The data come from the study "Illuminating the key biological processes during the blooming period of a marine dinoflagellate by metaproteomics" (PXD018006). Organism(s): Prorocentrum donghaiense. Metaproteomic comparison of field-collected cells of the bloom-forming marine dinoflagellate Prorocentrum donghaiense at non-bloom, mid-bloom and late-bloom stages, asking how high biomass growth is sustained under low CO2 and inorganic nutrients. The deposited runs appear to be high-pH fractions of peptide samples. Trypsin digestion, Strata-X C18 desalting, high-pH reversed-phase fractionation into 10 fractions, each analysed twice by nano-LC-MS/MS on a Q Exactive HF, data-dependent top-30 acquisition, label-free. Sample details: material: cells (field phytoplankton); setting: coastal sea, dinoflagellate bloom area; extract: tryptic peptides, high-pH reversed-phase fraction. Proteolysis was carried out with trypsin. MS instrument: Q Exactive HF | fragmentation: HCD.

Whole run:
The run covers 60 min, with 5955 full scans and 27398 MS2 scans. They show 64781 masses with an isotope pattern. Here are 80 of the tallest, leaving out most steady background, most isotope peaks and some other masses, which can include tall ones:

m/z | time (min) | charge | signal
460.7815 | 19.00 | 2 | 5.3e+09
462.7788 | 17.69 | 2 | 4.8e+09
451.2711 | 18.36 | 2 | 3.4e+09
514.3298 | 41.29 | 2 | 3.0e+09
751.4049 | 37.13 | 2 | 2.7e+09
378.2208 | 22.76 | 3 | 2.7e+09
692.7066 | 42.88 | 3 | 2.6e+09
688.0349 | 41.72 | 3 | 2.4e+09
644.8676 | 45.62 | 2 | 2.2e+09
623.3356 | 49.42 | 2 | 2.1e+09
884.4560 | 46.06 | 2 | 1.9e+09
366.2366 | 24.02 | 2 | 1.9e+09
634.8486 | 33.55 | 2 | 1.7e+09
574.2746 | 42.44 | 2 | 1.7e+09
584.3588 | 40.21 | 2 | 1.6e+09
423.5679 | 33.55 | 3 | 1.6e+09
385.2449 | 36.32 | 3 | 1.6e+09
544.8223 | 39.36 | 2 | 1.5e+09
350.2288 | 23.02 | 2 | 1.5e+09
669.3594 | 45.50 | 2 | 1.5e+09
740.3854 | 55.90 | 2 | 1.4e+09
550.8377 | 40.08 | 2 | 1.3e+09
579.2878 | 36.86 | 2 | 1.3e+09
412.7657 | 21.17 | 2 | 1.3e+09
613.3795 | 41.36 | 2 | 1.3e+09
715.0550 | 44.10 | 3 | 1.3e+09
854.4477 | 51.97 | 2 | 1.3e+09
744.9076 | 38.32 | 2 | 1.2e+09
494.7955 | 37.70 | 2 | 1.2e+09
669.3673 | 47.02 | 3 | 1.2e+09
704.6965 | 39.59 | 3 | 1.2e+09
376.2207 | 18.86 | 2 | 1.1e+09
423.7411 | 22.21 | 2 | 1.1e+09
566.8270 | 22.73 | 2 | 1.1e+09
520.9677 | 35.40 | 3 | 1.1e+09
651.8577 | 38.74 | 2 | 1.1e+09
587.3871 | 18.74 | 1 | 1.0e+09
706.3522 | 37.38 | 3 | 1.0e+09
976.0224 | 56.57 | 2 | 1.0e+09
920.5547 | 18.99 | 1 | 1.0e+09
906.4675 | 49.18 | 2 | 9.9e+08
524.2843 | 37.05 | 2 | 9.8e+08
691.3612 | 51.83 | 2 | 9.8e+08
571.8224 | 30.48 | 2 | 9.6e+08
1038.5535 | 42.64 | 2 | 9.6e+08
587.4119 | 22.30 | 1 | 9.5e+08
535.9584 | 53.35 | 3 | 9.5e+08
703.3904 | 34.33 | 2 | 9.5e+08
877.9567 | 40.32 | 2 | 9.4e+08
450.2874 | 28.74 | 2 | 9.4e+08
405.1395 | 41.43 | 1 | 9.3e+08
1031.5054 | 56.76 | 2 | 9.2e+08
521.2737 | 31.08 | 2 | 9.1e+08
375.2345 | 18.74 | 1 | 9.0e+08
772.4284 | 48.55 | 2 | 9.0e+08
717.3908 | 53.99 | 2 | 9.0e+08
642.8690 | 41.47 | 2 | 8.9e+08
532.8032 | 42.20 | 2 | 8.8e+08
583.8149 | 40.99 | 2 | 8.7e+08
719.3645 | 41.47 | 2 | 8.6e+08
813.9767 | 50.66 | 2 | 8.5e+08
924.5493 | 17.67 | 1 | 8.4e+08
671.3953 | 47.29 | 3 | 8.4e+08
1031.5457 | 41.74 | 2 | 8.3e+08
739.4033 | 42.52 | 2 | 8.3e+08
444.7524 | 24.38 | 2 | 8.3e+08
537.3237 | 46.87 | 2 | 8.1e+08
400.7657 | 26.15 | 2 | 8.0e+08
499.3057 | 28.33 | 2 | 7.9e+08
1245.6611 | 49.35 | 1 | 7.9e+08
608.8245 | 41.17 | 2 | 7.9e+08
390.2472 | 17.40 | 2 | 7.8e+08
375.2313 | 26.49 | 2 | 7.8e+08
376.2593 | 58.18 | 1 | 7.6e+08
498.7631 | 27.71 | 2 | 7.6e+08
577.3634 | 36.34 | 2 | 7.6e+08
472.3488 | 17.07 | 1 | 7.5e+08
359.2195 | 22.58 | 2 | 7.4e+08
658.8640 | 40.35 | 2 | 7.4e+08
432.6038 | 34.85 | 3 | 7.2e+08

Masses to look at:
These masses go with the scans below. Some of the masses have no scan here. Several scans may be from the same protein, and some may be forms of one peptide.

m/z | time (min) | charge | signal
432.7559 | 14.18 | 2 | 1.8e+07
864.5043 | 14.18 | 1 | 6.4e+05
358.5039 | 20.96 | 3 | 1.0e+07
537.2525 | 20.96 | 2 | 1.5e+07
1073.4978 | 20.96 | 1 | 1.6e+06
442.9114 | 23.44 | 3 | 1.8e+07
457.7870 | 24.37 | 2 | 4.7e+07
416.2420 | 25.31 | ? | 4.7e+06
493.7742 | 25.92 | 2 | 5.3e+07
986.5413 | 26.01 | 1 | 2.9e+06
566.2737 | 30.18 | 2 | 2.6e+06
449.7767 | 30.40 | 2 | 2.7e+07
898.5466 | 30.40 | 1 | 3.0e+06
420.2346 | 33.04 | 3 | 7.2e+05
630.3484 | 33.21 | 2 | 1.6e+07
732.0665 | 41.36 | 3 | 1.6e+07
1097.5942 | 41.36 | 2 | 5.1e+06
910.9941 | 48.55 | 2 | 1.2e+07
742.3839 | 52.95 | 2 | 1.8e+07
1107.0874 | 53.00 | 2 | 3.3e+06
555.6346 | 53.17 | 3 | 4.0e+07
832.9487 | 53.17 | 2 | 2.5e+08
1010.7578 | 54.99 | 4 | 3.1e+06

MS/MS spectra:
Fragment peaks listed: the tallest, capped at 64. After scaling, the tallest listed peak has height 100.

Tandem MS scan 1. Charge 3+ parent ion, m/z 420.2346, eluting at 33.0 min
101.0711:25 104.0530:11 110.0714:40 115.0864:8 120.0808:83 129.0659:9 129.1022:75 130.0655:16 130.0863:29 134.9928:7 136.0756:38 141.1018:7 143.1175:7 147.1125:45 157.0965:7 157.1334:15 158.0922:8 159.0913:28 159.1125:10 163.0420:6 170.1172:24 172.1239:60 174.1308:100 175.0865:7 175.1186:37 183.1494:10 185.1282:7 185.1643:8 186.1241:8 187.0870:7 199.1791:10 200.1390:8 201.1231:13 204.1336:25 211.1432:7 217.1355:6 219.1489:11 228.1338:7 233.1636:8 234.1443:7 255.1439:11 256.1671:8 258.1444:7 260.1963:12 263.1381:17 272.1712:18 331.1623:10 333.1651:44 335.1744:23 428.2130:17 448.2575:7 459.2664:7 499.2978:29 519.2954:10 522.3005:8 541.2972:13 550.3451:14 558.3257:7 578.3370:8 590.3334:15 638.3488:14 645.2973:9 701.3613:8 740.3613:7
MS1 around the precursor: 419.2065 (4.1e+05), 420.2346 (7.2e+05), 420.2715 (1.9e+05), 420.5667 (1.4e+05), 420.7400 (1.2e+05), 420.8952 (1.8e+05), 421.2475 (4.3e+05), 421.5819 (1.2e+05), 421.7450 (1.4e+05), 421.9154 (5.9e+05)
Rank 1: KDSPLQAALMGK [probable]
Source protein: Isoleucyl-tRNA synthetase (PCOR1329_LOCUS26076, A0ABN9S303, Prorocentrum cordatum)
Interpreted peaks: 129.1022 (y1-H2O); 147.1125 (y1); 130.0863 (y1-NH3); 204.1336 (y2); 101.0711 (imm. Q); 335.1744 (y3); 428.2130 (b4); 590.3334 (y6); 541.2972 (b5); 104.0530 (imm. M); 331.1623 (b3); 519.2954 (y5); 186.1241 (y2-H2O); 701.3613 (y7-NH3); 448.2575 (y4)

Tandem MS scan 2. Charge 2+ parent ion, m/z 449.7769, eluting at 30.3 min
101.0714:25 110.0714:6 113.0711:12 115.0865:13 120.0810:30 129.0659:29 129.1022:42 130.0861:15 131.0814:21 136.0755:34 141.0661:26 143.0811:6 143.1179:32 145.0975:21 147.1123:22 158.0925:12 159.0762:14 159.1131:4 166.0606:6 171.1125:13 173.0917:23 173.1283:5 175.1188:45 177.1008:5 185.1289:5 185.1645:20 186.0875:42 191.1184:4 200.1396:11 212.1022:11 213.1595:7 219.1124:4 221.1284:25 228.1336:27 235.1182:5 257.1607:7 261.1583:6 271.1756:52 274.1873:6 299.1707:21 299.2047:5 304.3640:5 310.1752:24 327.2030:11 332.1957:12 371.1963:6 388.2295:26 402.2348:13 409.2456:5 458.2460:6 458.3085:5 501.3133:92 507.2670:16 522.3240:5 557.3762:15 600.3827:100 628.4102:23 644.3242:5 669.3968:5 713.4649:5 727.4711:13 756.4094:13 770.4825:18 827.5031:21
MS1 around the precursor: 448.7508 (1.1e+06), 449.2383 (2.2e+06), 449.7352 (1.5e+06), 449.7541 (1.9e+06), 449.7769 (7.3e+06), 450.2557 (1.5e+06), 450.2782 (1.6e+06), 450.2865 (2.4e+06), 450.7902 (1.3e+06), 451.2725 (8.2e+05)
Rank 1: AGGLVLNVR [confident]
Source protein: PPM-type phosphatase domain-containing protein (PCOR1329_LOCUS70767, A0ABN9WUQ2, Prorocentrum cordatum)
Interpreted peaks: 600.3827 (y5); 501.3133 (y4); 271.1756 (a4); 175.1188 (y1); 186.0875 (b3); 129.0659 (b2); 228.1336 (internal GGL); 388.2295 (y3); 101.0714 (a2); 299.1707 (b4); 827.5031 (y8); 770.4825 (y7); 158.0925 (a3); 327.2030 (internal VLN); 257.1607 (y2-NH3); 274.1873 (y2); 713.4649 (y6)

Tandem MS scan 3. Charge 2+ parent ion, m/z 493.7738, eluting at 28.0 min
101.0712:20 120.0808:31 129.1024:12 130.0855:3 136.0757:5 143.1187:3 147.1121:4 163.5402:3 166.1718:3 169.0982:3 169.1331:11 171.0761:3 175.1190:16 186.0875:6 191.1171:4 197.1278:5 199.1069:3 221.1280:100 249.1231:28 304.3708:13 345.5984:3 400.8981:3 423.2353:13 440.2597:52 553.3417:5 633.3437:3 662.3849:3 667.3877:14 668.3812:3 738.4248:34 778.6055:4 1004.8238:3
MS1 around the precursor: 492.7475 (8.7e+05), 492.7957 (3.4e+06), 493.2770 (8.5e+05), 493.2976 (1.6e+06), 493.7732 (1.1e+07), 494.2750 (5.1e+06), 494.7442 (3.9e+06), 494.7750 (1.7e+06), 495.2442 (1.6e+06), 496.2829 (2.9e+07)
Rank 1: TFANLPPAR [confident]
Source protein: CCHC-type domain-containing protein (PCOR1329_LOCUS38709, A0ABN9TGF5, Prorocentrum cordatum)
Interpreted peaks: 221.1280 (a2); 440.2597 (y4); 738.4248 (y7); 120.0808 (imm. F); 249.1231 (b2); 175.1190 (y1); 667.3877 (y6); 423.2353 (y4-NH3); 186.0875 (internal AN); 553.3417 (y5); 169.0982 (internal PA)

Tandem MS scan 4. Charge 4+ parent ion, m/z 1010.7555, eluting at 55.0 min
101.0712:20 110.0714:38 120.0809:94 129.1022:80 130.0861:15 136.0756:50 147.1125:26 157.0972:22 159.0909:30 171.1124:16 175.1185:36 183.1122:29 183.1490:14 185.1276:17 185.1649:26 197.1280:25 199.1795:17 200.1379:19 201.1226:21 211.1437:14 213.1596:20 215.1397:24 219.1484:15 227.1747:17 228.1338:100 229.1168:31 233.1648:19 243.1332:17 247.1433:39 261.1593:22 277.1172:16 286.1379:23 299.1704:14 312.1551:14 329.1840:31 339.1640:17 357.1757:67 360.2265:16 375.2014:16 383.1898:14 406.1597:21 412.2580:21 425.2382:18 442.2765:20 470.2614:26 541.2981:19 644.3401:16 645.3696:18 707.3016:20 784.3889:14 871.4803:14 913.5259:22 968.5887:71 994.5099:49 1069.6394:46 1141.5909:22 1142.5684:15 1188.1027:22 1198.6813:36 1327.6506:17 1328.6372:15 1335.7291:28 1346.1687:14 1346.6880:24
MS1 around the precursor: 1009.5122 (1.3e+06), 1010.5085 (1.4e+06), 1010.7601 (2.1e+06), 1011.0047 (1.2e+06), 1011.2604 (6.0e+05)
Rank 1: AGVELAFEEMVAVGMKPESAYYESLHETPLIANTIAR with an M+3 precursor [probable]
Source protein: Acetohydroxy-acid reductoisomerase (PCOR1329_LOCUS66283, A0ABN9WGG9, Prorocentrum cordatum)
Interpreted peaks: 228.1338 (b3); 120.0809 (imm. F); 129.1022 (internal GV-CO); 968.5887 (y9); 357.1757 (b4); 136.0756 (imm. Y); 1069.6394 (y10); 110.0714 (imm. H); 1198.6813 (y11); 175.1185 (y1); 229.1168 (internal VE); 329.1840 (a4); 183.1122 (internal SL-H2O); 1335.7291 (y12); 470.2614 (b5); 197.1280 (internal TI-H2O); 215.1397 (internal TI); 1346.6880 (b13); 286.1379 (internal GVE); 1188.1027 (y21(2+)); 157.0972 (internal GV); 406.1597 (internal FEE); 201.1226 (internal SL); 412.2580 (internal LIAN); 101.0712 (a2); 442.2765 (y4-H2O); 541.2981 (b6); 200.1379 (a3); 645.3696 (y6); 243.1332 (internal EL); 185.1276 (internal LA); 227.1747 (internal LI); 339.1640 (b4-H2O); 199.1795 (internal LI-CO); 277.1172 (internal FE); 171.1124 (internal VA); 1328.6372 (b13-H2O); 299.1704 (internal IAN); 183.1490 (internal PL-CO); 211.1437 (internal PL); 1346.1687 (y24(2+))

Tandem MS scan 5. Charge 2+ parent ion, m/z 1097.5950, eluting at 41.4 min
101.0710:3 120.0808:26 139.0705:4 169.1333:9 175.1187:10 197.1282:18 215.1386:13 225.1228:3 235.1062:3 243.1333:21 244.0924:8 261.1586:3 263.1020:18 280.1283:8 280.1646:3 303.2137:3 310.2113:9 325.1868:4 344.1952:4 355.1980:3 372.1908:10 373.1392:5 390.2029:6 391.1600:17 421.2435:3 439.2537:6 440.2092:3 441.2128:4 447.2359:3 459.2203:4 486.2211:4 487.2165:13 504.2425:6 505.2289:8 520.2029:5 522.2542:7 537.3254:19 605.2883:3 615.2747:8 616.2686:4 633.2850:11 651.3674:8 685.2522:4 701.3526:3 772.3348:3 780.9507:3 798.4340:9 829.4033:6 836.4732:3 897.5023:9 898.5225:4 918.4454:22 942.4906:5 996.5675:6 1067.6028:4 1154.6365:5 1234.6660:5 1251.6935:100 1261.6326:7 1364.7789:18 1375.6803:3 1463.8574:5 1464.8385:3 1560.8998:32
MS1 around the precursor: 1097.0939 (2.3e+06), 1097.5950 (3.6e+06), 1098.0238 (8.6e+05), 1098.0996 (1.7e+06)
Rank 1: ELFDQPVLPSAVVFNPHKR with an M+1 precursor [confident]
Source protein: Thioredoxin domain-containing protein (PCOR1329_LOCUS72077, A0ABN9X3G2, Prorocentrum cordatum)
Interpreted peaks: 1251.6935 (y11); 1560.8998 (y14); 120.0808 (imm. F); 243.1333 (b2); 537.3254 (y4); 197.1282 (internal PV); 1364.7789 (y12); 263.1020 (internal FD); 391.1600 (internal FDQ); 215.1386 (a2); 487.2165 (b4-H2O); 633.2850 (b5); 175.1187 (y1); 372.1908 (b3-H2O); 897.5023 (y7); 798.4340 (y6); 310.2113 (internal PVL); 169.1333 (internal PV-CO); 651.3674 (y5); 244.0924 (internal DQ); 615.2747 (b5-H2O); 505.2289 (b4); 390.2029 (b3); 504.2425 (internal LFDQ); 996.5675 (y8); 829.4033 (b7); 1154.6365 (y10); 1463.8574 (y13); 1234.6660 (y11-NH3); 942.4906 (b8); 1067.6028 (y9); 325.1868 (internal QPV); 101.0710 (imm. Q); 225.1228 (b2-H2O); 261.1586 (internal LF); 605.2883 (a5); 836.4732 (y15-NH3(2+)); 780.9507 (y14(2+)); 355.1980 (internal PSAV); 303.2137 (y2); 235.1062 (internal FD-CO)

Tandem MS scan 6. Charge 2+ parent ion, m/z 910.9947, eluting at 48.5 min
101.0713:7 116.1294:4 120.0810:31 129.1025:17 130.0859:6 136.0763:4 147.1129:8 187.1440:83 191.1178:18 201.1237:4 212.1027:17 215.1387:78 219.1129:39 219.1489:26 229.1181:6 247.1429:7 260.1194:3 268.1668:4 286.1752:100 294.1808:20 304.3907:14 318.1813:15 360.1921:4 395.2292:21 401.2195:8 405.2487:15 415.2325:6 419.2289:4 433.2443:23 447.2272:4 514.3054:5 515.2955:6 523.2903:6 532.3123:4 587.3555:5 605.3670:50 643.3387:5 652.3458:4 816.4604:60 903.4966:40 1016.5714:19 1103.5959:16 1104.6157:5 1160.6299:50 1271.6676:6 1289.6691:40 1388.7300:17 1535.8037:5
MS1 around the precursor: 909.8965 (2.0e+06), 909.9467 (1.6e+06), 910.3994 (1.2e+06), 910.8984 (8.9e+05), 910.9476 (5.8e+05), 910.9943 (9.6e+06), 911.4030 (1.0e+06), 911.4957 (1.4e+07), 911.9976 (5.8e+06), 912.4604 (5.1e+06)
Rank 1: TIAFVEGSLSPNPITFK [possible]; alternatively TIAFVEGSLSPNPLTFK [possible]
Source protein: Uncharacterized protein (PCOR1329_LOCUS5913, A0ABN9PTQ1, Prorocentrum cordatum)
Interpreted peaks under the best match: 286.1752 (b3); 187.1440 (a2); 215.1387 (b2); 816.4604 (y7); 605.3670 (y5); 1160.6299 (y11); 1289.6691 (y12); 903.4966 (y8); 219.1129 (internal AF); 120.0810 (imm. F); 219.1489 (internal FV-CO); 433.2443 (b4); 395.2292 (y3); 294.1808 (y2); 1016.5714 (y9); 191.1178 (internal AF-CO); 1388.7300 (y13); 212.1027 (internal PN); 129.1025 (y1-H2O); 1103.5959 (y10); 405.2487 (a4); 318.1813 (internal AFV); 147.1129 (y1); 247.1429 (internal FV); 1271.6676 (y12-H2O); 130.0859 (y1-NH3); 415.2325 (b4-H2O); 523.2903 (internal PNPIT); 229.1181 (internal VE); 1535.8037 (y14); 587.3555 (y5-H2O); 514.3054 (b5-H2O); 643.3387 (b6-H2O); 268.1668 (b3-H2O); 201.1237 (internal SL); 532.3123 (b5)

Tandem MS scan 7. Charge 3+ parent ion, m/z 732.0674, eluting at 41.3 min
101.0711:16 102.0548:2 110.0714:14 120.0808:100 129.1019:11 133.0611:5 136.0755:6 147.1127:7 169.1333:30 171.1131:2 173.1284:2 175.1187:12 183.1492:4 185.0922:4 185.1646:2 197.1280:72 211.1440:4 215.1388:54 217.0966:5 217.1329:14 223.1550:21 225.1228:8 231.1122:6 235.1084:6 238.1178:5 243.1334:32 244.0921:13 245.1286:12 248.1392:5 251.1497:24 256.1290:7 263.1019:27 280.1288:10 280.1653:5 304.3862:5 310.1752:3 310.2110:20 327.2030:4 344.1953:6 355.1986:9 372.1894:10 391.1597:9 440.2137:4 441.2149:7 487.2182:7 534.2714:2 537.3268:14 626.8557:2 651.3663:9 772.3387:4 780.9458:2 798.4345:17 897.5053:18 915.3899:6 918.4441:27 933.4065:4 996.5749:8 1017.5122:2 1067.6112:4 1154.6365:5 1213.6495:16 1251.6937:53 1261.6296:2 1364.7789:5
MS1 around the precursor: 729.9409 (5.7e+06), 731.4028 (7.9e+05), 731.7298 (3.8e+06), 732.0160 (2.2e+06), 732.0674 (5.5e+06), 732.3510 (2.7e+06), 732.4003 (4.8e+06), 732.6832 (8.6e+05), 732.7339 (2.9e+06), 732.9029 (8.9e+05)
Rank 1: ELFDQPVLPSAVVFNPHKR with an M+1 precursor [confident]
Source protein: Thioredoxin domain-containing protein (PCOR1329_LOCUS72077, A0ABN9X3G2, Prorocentrum cordatum)
Interpreted peaks: 120.0808 (imm. F); 197.1280 (internal PV); 215.1388 (a2); 1251.6937 (y11); 243.1334 (b2); 169.1333 (internal PV-CO); 263.1019 (internal FD); 310.2110 (internal PVL); 897.5053 (y7); 798.4345 (y6); 101.0711 (imm. Q); 110.0714 (imm. H); 537.3268 (y4); 244.0921 (internal DQ); 175.1187 (y1); 372.1894 (b3-H2O); 355.1986 (internal PSAV); 391.1597 (internal FDQ); 651.3663 (y5); 225.1228 (b2-H2O); 996.5749 (y8); 487.2182 (b4-H2O); 256.1290 (internal PSA); 235.1084 (internal FD-CO); 1154.6365 (y10); 1364.7789 (y12); 238.1178 (internal PSA-H2O); 211.1440 (internal LP); 440.2137 (internal DQPV); 183.1492 (internal LP-CO); 185.0922 (internal PS); 1067.6112 (y9); 780.9458 (y14(2+)); 102.0548 (a1); 171.1131 (internal AV)

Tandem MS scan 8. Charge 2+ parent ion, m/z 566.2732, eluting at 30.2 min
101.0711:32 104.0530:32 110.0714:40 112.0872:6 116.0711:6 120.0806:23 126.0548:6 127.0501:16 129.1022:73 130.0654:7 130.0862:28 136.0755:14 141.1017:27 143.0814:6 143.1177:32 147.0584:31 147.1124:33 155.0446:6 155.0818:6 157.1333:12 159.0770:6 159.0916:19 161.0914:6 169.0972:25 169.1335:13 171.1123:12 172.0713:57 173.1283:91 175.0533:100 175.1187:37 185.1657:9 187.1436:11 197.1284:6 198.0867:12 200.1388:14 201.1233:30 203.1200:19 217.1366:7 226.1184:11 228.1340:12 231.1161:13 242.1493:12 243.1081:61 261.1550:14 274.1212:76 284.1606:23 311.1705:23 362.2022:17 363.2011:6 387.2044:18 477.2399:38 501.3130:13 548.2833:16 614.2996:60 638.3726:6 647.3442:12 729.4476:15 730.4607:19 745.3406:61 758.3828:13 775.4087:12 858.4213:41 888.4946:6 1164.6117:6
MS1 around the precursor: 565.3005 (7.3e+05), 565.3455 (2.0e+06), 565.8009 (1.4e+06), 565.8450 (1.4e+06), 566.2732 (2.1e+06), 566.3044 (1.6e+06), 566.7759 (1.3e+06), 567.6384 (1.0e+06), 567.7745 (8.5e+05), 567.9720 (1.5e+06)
Rank 1: [Carbamyl]-MVLMHSNTR [likely]
Source protein: Elongation factor G (PCOR1329_LOCUS71859, A0ABN9WYW4, Prorocentrum cordatum), if the peptide is right
Interpreted peaks: 175.0533 (b1); 274.1212 (b2); 745.3406 (y6); 614.2996 (y5); 858.4213 (y7); 110.0714 (imm. H); 477.2399 (y4); 175.1187 (y1); 104.0530 (imm. M); 147.0584 (a1); 387.2044 (b3); 112.0872 (imm. R-NH3)

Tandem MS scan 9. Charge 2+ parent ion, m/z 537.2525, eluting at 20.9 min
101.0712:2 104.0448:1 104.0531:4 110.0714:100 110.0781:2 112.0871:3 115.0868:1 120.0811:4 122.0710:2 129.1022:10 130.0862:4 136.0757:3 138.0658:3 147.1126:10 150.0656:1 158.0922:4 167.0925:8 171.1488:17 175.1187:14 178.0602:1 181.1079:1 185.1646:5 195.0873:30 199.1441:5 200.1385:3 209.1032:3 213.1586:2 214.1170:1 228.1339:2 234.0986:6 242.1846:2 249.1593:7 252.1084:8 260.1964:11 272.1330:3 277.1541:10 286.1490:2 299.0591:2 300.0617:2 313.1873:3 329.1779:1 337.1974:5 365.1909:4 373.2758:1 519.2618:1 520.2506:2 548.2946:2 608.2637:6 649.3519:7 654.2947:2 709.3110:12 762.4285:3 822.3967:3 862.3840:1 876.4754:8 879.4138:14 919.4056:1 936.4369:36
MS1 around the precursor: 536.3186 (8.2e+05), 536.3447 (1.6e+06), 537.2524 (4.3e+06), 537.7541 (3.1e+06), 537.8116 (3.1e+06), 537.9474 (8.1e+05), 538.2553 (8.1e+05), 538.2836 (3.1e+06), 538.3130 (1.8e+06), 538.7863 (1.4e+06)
Rank 1: HGGITGMMNR [confident]
Source protein: Acetohydroxy-acid reductoisomerase (PCOR1329_LOCUS66283, A0ABN9WGG9, Prorocentrum cordatum)
Interpreted peaks: 110.0714 (imm. H); 936.4369 (y9); 195.0873 (b2); 175.1187 (y1); 879.4138 (y8); 709.3110 (y6); 167.0925 (a2); 252.1084 (b3); 234.0986 (b3-H2O); 608.2637 (y5); 337.1974 (a4); 365.1909 (b4); 158.0922 (y1-NH3); 104.0531 (imm. M); 822.3967 (y7); 112.0871 (imm. R-NH3); 272.1330 (y2-NH3); 228.1339 (internal GGI); 862.3840 (y8-NH3); 919.4056 (y9-NH3)

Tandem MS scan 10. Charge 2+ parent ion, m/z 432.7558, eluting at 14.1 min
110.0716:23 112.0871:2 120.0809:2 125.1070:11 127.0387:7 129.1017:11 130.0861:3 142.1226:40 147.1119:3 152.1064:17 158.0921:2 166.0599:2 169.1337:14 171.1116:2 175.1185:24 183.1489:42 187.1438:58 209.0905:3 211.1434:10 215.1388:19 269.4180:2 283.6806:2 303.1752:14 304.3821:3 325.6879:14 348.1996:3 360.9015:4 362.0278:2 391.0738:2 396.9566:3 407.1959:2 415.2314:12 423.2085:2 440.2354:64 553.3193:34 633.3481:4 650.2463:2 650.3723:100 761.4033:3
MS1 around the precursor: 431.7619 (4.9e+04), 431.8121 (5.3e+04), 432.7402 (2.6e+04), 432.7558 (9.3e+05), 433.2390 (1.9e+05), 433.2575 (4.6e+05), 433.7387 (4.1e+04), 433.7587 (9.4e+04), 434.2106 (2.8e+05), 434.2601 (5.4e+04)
Rank 1: LTPLHQR [probable]
Source protein: Protein TIC 20 (PCOR1329_LOCUS38722, A0ABN9TFQ4, Prorocentrum cordatum)
Interpreted peaks: 650.3723 (y5); 440.2354 (y3); 187.1438 (a2); 183.1489 (internal PL-CO); 553.3193 (y4); 175.1185 (y1); 110.0716 (imm. H); 215.1388 (b2); 303.1752 (y2); 325.6879 (y5(2+)); 211.1434 (internal PL); 633.3481 (y5-NH3); 348.1996 (internal PLH); 112.0871 (imm. R-NH3); 158.0921 (y1-NH3); 423.2085 (y3-NH3)

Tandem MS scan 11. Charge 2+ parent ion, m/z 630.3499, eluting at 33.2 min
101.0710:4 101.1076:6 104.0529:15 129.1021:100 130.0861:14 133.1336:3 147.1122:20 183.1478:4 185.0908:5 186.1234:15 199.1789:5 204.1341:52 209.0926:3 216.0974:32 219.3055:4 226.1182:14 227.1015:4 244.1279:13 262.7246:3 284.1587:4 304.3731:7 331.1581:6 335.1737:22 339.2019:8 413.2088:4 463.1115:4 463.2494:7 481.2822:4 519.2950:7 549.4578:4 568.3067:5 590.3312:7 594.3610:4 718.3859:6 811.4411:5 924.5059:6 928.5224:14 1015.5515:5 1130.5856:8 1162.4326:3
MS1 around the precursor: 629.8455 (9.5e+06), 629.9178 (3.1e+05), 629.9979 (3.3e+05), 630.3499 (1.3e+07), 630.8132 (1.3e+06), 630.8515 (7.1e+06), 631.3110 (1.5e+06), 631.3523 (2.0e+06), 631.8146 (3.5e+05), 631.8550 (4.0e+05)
Rank 1: KDSPLQAALMGK with an M+1 precursor [confident]
Source protein: Isoleucyl-tRNA synthetase (PCOR1329_LOCUS26076, A0ABN9S303, Prorocentrum cordatum)
Interpreted peaks: 129.1021 (y1-H2O); 204.1341 (y2); 335.1737 (y3); 147.1122 (y1); 104.0529 (imm. M); 186.1234 (y2-H2O); 226.1182 (b2-H2O); 928.5224 (y9); 130.0861 (y1-NH3); 244.1279 (b2); 339.2019 (internal PLQ); 1130.5856 (y11); 590.3312 (y6); 519.2950 (y5); 924.5059 (b9); 101.1076 (a1); 331.1581 (b3); 718.3859 (y7); 185.0908 (internal SP); 811.4411 (b8); 1015.5515 (y10); 101.0710 (imm. Q); 227.1015 (b2-NH3); 594.3610 (internal PLQAAL)

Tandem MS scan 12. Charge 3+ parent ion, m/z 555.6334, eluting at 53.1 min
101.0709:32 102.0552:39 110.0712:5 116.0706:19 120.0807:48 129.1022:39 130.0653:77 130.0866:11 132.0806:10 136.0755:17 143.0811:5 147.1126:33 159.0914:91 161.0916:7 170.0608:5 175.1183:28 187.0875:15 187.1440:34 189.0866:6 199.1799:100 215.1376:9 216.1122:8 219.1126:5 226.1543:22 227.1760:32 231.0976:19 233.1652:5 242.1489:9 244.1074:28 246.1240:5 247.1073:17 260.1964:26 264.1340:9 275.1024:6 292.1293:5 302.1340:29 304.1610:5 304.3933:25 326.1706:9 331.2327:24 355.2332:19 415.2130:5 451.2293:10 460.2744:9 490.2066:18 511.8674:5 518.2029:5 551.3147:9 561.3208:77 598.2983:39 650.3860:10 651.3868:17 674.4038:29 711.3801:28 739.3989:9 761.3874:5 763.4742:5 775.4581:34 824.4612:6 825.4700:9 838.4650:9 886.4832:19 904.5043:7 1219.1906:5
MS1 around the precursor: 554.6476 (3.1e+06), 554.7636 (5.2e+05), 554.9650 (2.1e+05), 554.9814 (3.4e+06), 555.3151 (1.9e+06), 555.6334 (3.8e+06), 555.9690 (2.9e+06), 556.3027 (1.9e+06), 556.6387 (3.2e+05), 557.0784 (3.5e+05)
Rank 1: LIQYGWETITEALK [confident]
Source protein: Acetohydroxy-acid reductoisomerase (PCOR1329_LOCUS66283, A0ABN9WGG9, Prorocentrum cordatum)
Interpreted peaks: 199.1799 (a2); 159.0914 (imm. W); 561.3208 (y5); 129.1022 (y1-H2O); 102.0552 (imm. E); 187.1440 (internal TI-CO); 775.4581 (y7); 147.1126 (y1); 101.0709 (imm. Q); 227.1760 (b2); 674.4038 (y6); 302.1340 (internal TEA); 244.1074 (internal GW); 260.1964 (y2); 331.2327 (y3); 886.4832 (y8-H2O); 231.0976 (internal ET); 355.2332 (b3); 136.0755 (imm. Y); 130.0866 (y1-NH3); 460.2744 (y4); 264.1340 (internal QY-CO); 242.1489 (internal IQ); 215.1376 (internal TI); 216.1122 (internal GW-CO); 904.5043 (y8); 292.1293 (internal QY); 761.3874 (b6)

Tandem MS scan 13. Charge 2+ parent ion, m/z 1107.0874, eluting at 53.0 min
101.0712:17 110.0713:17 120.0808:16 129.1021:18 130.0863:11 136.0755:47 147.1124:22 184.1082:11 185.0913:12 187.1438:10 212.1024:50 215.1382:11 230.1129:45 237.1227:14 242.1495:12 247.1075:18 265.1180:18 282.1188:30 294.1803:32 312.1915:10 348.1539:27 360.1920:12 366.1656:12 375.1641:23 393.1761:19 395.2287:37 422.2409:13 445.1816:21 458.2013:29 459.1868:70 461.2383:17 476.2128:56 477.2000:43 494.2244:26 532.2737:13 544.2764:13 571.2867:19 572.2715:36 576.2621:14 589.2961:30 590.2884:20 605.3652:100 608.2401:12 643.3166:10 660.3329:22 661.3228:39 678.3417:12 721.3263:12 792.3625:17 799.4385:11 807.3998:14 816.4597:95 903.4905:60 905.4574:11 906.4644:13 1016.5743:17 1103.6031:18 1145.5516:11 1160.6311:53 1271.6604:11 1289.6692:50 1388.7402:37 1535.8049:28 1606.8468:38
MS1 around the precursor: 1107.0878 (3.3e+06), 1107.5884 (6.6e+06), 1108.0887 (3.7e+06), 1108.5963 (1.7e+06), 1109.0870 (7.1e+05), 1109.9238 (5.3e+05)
Rank 1: QTYTIAFVEGSLSPNPITFK [possible]; alternatively QTYTIAFVEGSLSPNPLTFK [possible]
Source protein: Uncharacterized protein (PCOR1329_LOCUS5913, A0ABN9PTQ1, Prorocentrum cordatum)
Interpreted peaks under the best match: 605.3652 (y5); 816.4597 (y7); 903.4905 (y8); 476.2128 (b4-H2O); 1160.6311 (y11); 1289.6692 (y12); 212.1024 (b2-H2O); 136.0755 (imm. Y); 230.1129 (b2); 477.2000 (b4-NH3); 661.3228 (b6-NH3); 1606.8468 (y15); 1388.7402 (y13); 395.2287 (y3); 294.1803 (y2); 589.2961 (b5-H2O); 1535.8049 (y14); 348.1539 (internal TYT-H2O); 494.2244 (b4); 375.1641 (b3-H2O); 147.1124 (y1); 660.3329 (b6-H2O); 393.1761 (b3); 265.1180 (internal TY); 247.1075 (internal TY-H2O); 129.1021 (y1-H2O); 1103.6031 (y10); 1016.5743 (y9); 101.0712 (a1); 120.0808 (imm. F); 237.1227 (internal TY-CO); 807.3998 (b7-H2O); 422.2409 (internal PNPI); 906.4644 (b8-H2O); 678.3417 (b6); 185.0913 (internal SP); 366.1656 (internal TYT); 1271.6604 (y12-H2O); 130.0863 (y1-NH3); 799.4385 (y7-NH3); 215.1382 (internal TI); 312.1915 (internal PIT); 187.1438 (internal TI-CO)

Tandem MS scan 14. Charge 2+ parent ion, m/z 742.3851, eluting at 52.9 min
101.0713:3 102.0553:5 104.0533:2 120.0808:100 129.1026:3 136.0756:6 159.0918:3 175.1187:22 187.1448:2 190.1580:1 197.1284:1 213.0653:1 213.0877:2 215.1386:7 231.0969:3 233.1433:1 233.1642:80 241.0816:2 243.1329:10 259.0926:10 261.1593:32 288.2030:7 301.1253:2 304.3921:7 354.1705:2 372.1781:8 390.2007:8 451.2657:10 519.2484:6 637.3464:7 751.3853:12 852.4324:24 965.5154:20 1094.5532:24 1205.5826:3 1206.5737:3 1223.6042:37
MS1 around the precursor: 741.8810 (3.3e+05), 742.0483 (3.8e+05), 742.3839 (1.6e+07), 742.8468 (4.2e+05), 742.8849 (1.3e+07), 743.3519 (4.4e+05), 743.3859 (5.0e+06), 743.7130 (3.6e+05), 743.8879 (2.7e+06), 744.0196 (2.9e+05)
Rank 1: FLEELTNWYIR [confident]
Source protein: Isoleucyl-tRNA synthetase (PCOR1329_LOCUS26076, A0ABN9S303, Prorocentrum cordatum)
Interpreted peaks: 120.0808 (imm. F); 233.1642 (a2); 1223.6042 (y9); 261.1593 (b2); 852.4324 (y6); 1094.5532 (y8); 175.1187 (y1); 965.5154 (y7); 751.3853 (y5); 451.2657 (y3); 243.1329 (internal LE); 259.0926 (internal EE); 390.2007 (b3); 372.1781 (internal LEE); 637.3464 (y4); 288.2030 (y2); 215.1386 (internal LT); 136.0756 (imm. Y); 519.2484 (b4); 102.0553 (imm. E); 1206.5737 (y9-NH3); 1205.5826 (y9-H2O); 159.0918 (imm. W); 231.0969 (internal EE-CO); 241.0816 (internal EE-H2O); 187.1448 (internal LT-CO); 197.1284 (internal LT-H2O)

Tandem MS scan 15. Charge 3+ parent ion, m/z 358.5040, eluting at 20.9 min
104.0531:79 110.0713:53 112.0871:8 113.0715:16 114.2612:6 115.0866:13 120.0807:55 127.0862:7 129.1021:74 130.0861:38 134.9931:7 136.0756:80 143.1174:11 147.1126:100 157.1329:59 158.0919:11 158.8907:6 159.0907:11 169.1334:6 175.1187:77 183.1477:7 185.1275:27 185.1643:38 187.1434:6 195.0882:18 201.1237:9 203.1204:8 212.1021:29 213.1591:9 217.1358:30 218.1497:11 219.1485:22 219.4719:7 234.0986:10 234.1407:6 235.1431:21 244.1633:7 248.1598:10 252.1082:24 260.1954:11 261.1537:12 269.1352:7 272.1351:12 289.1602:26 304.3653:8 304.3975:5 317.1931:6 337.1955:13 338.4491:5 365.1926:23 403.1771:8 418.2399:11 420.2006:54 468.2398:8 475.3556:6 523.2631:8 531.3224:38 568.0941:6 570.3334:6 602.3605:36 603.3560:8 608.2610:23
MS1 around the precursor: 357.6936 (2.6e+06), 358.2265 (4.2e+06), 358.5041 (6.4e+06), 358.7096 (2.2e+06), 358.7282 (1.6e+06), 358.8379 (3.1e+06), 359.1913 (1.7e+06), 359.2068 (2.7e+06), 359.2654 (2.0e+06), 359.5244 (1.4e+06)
The same neutral mass as scan 9, at another charge and at about the same time. Shared peaks include scan 9's b2, b3, b4, y1 and y5.
Rank 1: HGGITGMMNR [confident]
Source protein: Acetohydroxy-acid reductoisomerase (PCOR1329_LOCUS66283, A0ABN9WGG9, Prorocentrum cordatum)
Interpreted peaks: 104.0531 (imm. M); 175.1187 (y1); 420.2006 (y3); 110.0713 (imm. H); 289.1602 (y2); 252.1082 (b3); 608.2610 (y5); 365.1926 (b4); 195.0882 (b2); 337.1955 (a4); 272.1351 (y2-NH3); 158.0919 (y1-NH3); 234.0986 (b3-H2O); 112.0871 (imm. R-NH3); 523.2631 (b6); 403.1771 (y3-NH3)

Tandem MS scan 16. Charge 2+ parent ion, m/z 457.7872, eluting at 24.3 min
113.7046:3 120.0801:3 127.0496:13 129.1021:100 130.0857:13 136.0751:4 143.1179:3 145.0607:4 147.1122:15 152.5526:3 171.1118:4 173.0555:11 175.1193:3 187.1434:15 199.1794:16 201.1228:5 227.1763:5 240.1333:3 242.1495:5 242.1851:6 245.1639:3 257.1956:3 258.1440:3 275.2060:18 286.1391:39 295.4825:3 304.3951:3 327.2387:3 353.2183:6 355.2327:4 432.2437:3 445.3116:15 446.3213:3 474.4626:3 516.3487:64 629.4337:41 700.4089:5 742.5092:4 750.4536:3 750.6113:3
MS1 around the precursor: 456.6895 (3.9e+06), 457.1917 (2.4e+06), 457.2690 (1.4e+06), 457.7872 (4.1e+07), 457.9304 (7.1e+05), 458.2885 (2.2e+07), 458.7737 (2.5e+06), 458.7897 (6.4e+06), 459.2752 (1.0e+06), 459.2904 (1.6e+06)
Rank 1: GDLIAGLKK [confident]
Source protein: CCHC-type domain-containing protein (PCOR1329_LOCUS38709, A0ABN9TGF5, Prorocentrum cordatum)
Interpreted peaks: 129.1021 (y1-H2O); 516.3487 (y5); 629.4337 (y6); 286.1391 (b3); 275.2060 (y2); 199.1794 (internal LI-CO); 147.1122 (y1); 445.3116 (y4); 130.0857 (y1-NH3); 173.0555 (b2); 242.1851 (internal LK); 227.1763 (internal LI); 242.1495 (internal IAG); 742.5092 (y7); 355.2327 (internal LIAG); 145.0607 (a2); 171.1118 (internal GL); 143.1179 (internal GL-CO); 258.1440 (a3); 257.1956 (y2-H2O); 750.4536 (b8-H2O)

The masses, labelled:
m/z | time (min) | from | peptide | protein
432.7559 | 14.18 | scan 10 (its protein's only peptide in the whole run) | LTPLHQR | Protein TIC 20 (A0ABN9TFQ4) (rests on one peptide)
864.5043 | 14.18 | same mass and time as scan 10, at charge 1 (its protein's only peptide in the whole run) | LTPLHQR | Protein TIC 20 (A0ABN9TFQ4) (rests on one peptide)
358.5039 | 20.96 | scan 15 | HGGITGMMNR | Acetohydroxy-acid reductoisomerase (A0ABN9WGG9)
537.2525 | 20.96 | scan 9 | HGGITGMMNR | Acetohydroxy-acid reductoisomerase (A0ABN9WGG9)
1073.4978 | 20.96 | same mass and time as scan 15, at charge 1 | HGGITGMMNR | Acetohydroxy-acid reductoisomerase (A0ABN9WGG9)
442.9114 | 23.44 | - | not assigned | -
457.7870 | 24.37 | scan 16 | GDLIAGLKK | CCHC-type domain-containing protein (A0ABN9TGF5)
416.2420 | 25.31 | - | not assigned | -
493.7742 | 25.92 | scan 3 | TFANLPPAR | CCHC-type domain-containing protein (A0ABN9TGF5)
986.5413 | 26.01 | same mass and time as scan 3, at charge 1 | TFANLPPAR | CCHC-type domain-containing protein (A0ABN9TGF5)
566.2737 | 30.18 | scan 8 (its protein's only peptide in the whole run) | [Carbamyl]-MVLMHSNTR (uncertain) | Elongation factor G (A0ABN9WYW4), if the peptide is right (rests on one peptide)
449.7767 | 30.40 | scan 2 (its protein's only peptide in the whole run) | AGGLVLNVR | PPM-type phosphatase domain-containing protein (A0ABN9WUQ2) (rests on one peptide)
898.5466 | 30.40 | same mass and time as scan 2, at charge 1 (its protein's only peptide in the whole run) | AGGLVLNVR | PPM-type phosphatase domain-containing protein (A0ABN9WUQ2) (rests on one peptide)
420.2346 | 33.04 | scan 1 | KDSPLQAALMGK | Isoleucyl-tRNA synthetase (A0ABN9S303)
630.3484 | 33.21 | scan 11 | KDSPLQAALMGK with an M+1 precursor | Isoleucyl-tRNA synthetase (A0ABN9S303)
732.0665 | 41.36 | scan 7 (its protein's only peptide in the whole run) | ELFDQPVLPSAVVFNPHKR with an M+1 precursor | Thioredoxin domain-containing protein (A0ABN9X3G2) (rests on one peptide)
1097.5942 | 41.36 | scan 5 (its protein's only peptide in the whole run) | ELFDQPVLPSAVVFNPHKR with an M+1 precursor | Thioredoxin domain-containing protein (A0ABN9X3G2) (rests on one peptide)
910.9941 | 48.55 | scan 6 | TIAFVEGSLSPNPITFK (I or L uncertain) | Uncharacterized protein (A0ABN9PTQ1)
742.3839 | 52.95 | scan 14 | FLEELTNWYIR | Isoleucyl-tRNA synthetase (A0ABN9S303)
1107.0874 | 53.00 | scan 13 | QTYTIAFVEGSLSPNPITFK (I or L uncertain) | Uncharacterized protein (A0ABN9PTQ1)
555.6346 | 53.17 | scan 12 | LIQYGWETITEALK | Acetohydroxy-acid reductoisomerase (A0ABN9WGG9)
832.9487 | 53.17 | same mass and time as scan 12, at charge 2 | LIQYGWETITEALK | Acetohydroxy-acid reductoisomerase (A0ABN9WGG9)
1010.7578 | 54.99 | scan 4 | AGVELAFEEMVAVGMKPESAYYESLHETPLIANTIAR with an M+3 precursor | Acetohydroxy-acid reductoisomerase (A0ABN9WGG9)

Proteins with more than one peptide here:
- Scans 1, 11 and 14: 2 peptides of Isoleucyl-tRNA synthetase (PCOR1329_LOCUS26076, A0ABN9S303, Prorocentrum cordatum). These scans cover residues 328-338 and 618-629 of its 965 residues.
- Scans 3 and 16: 2 peptides of CCHC-type domain-containing protein (PCOR1329_LOCUS38709, A0ABN9TGF5, Prorocentrum cordatum). These scans cover residues 1369-1377 and 1776-1784 of its 1798 residues.
- Scans 4, 9, 12 and 15: 3 peptides of Acetohydroxy-acid reductoisomerase (PCOR1329_LOCUS66283, A0ABN9WGG9, Prorocentrum cordatum). These scans cover residues 103-126 and 217-253 of its 344 residues.
- Scans 6 and 13: 2 peptides of Uncharacterized protein (PCOR1329_LOCUS5913, A0ABN9PTQ1, Prorocentrum cordatum). These scans cover residues 151-170 of its 642 residues.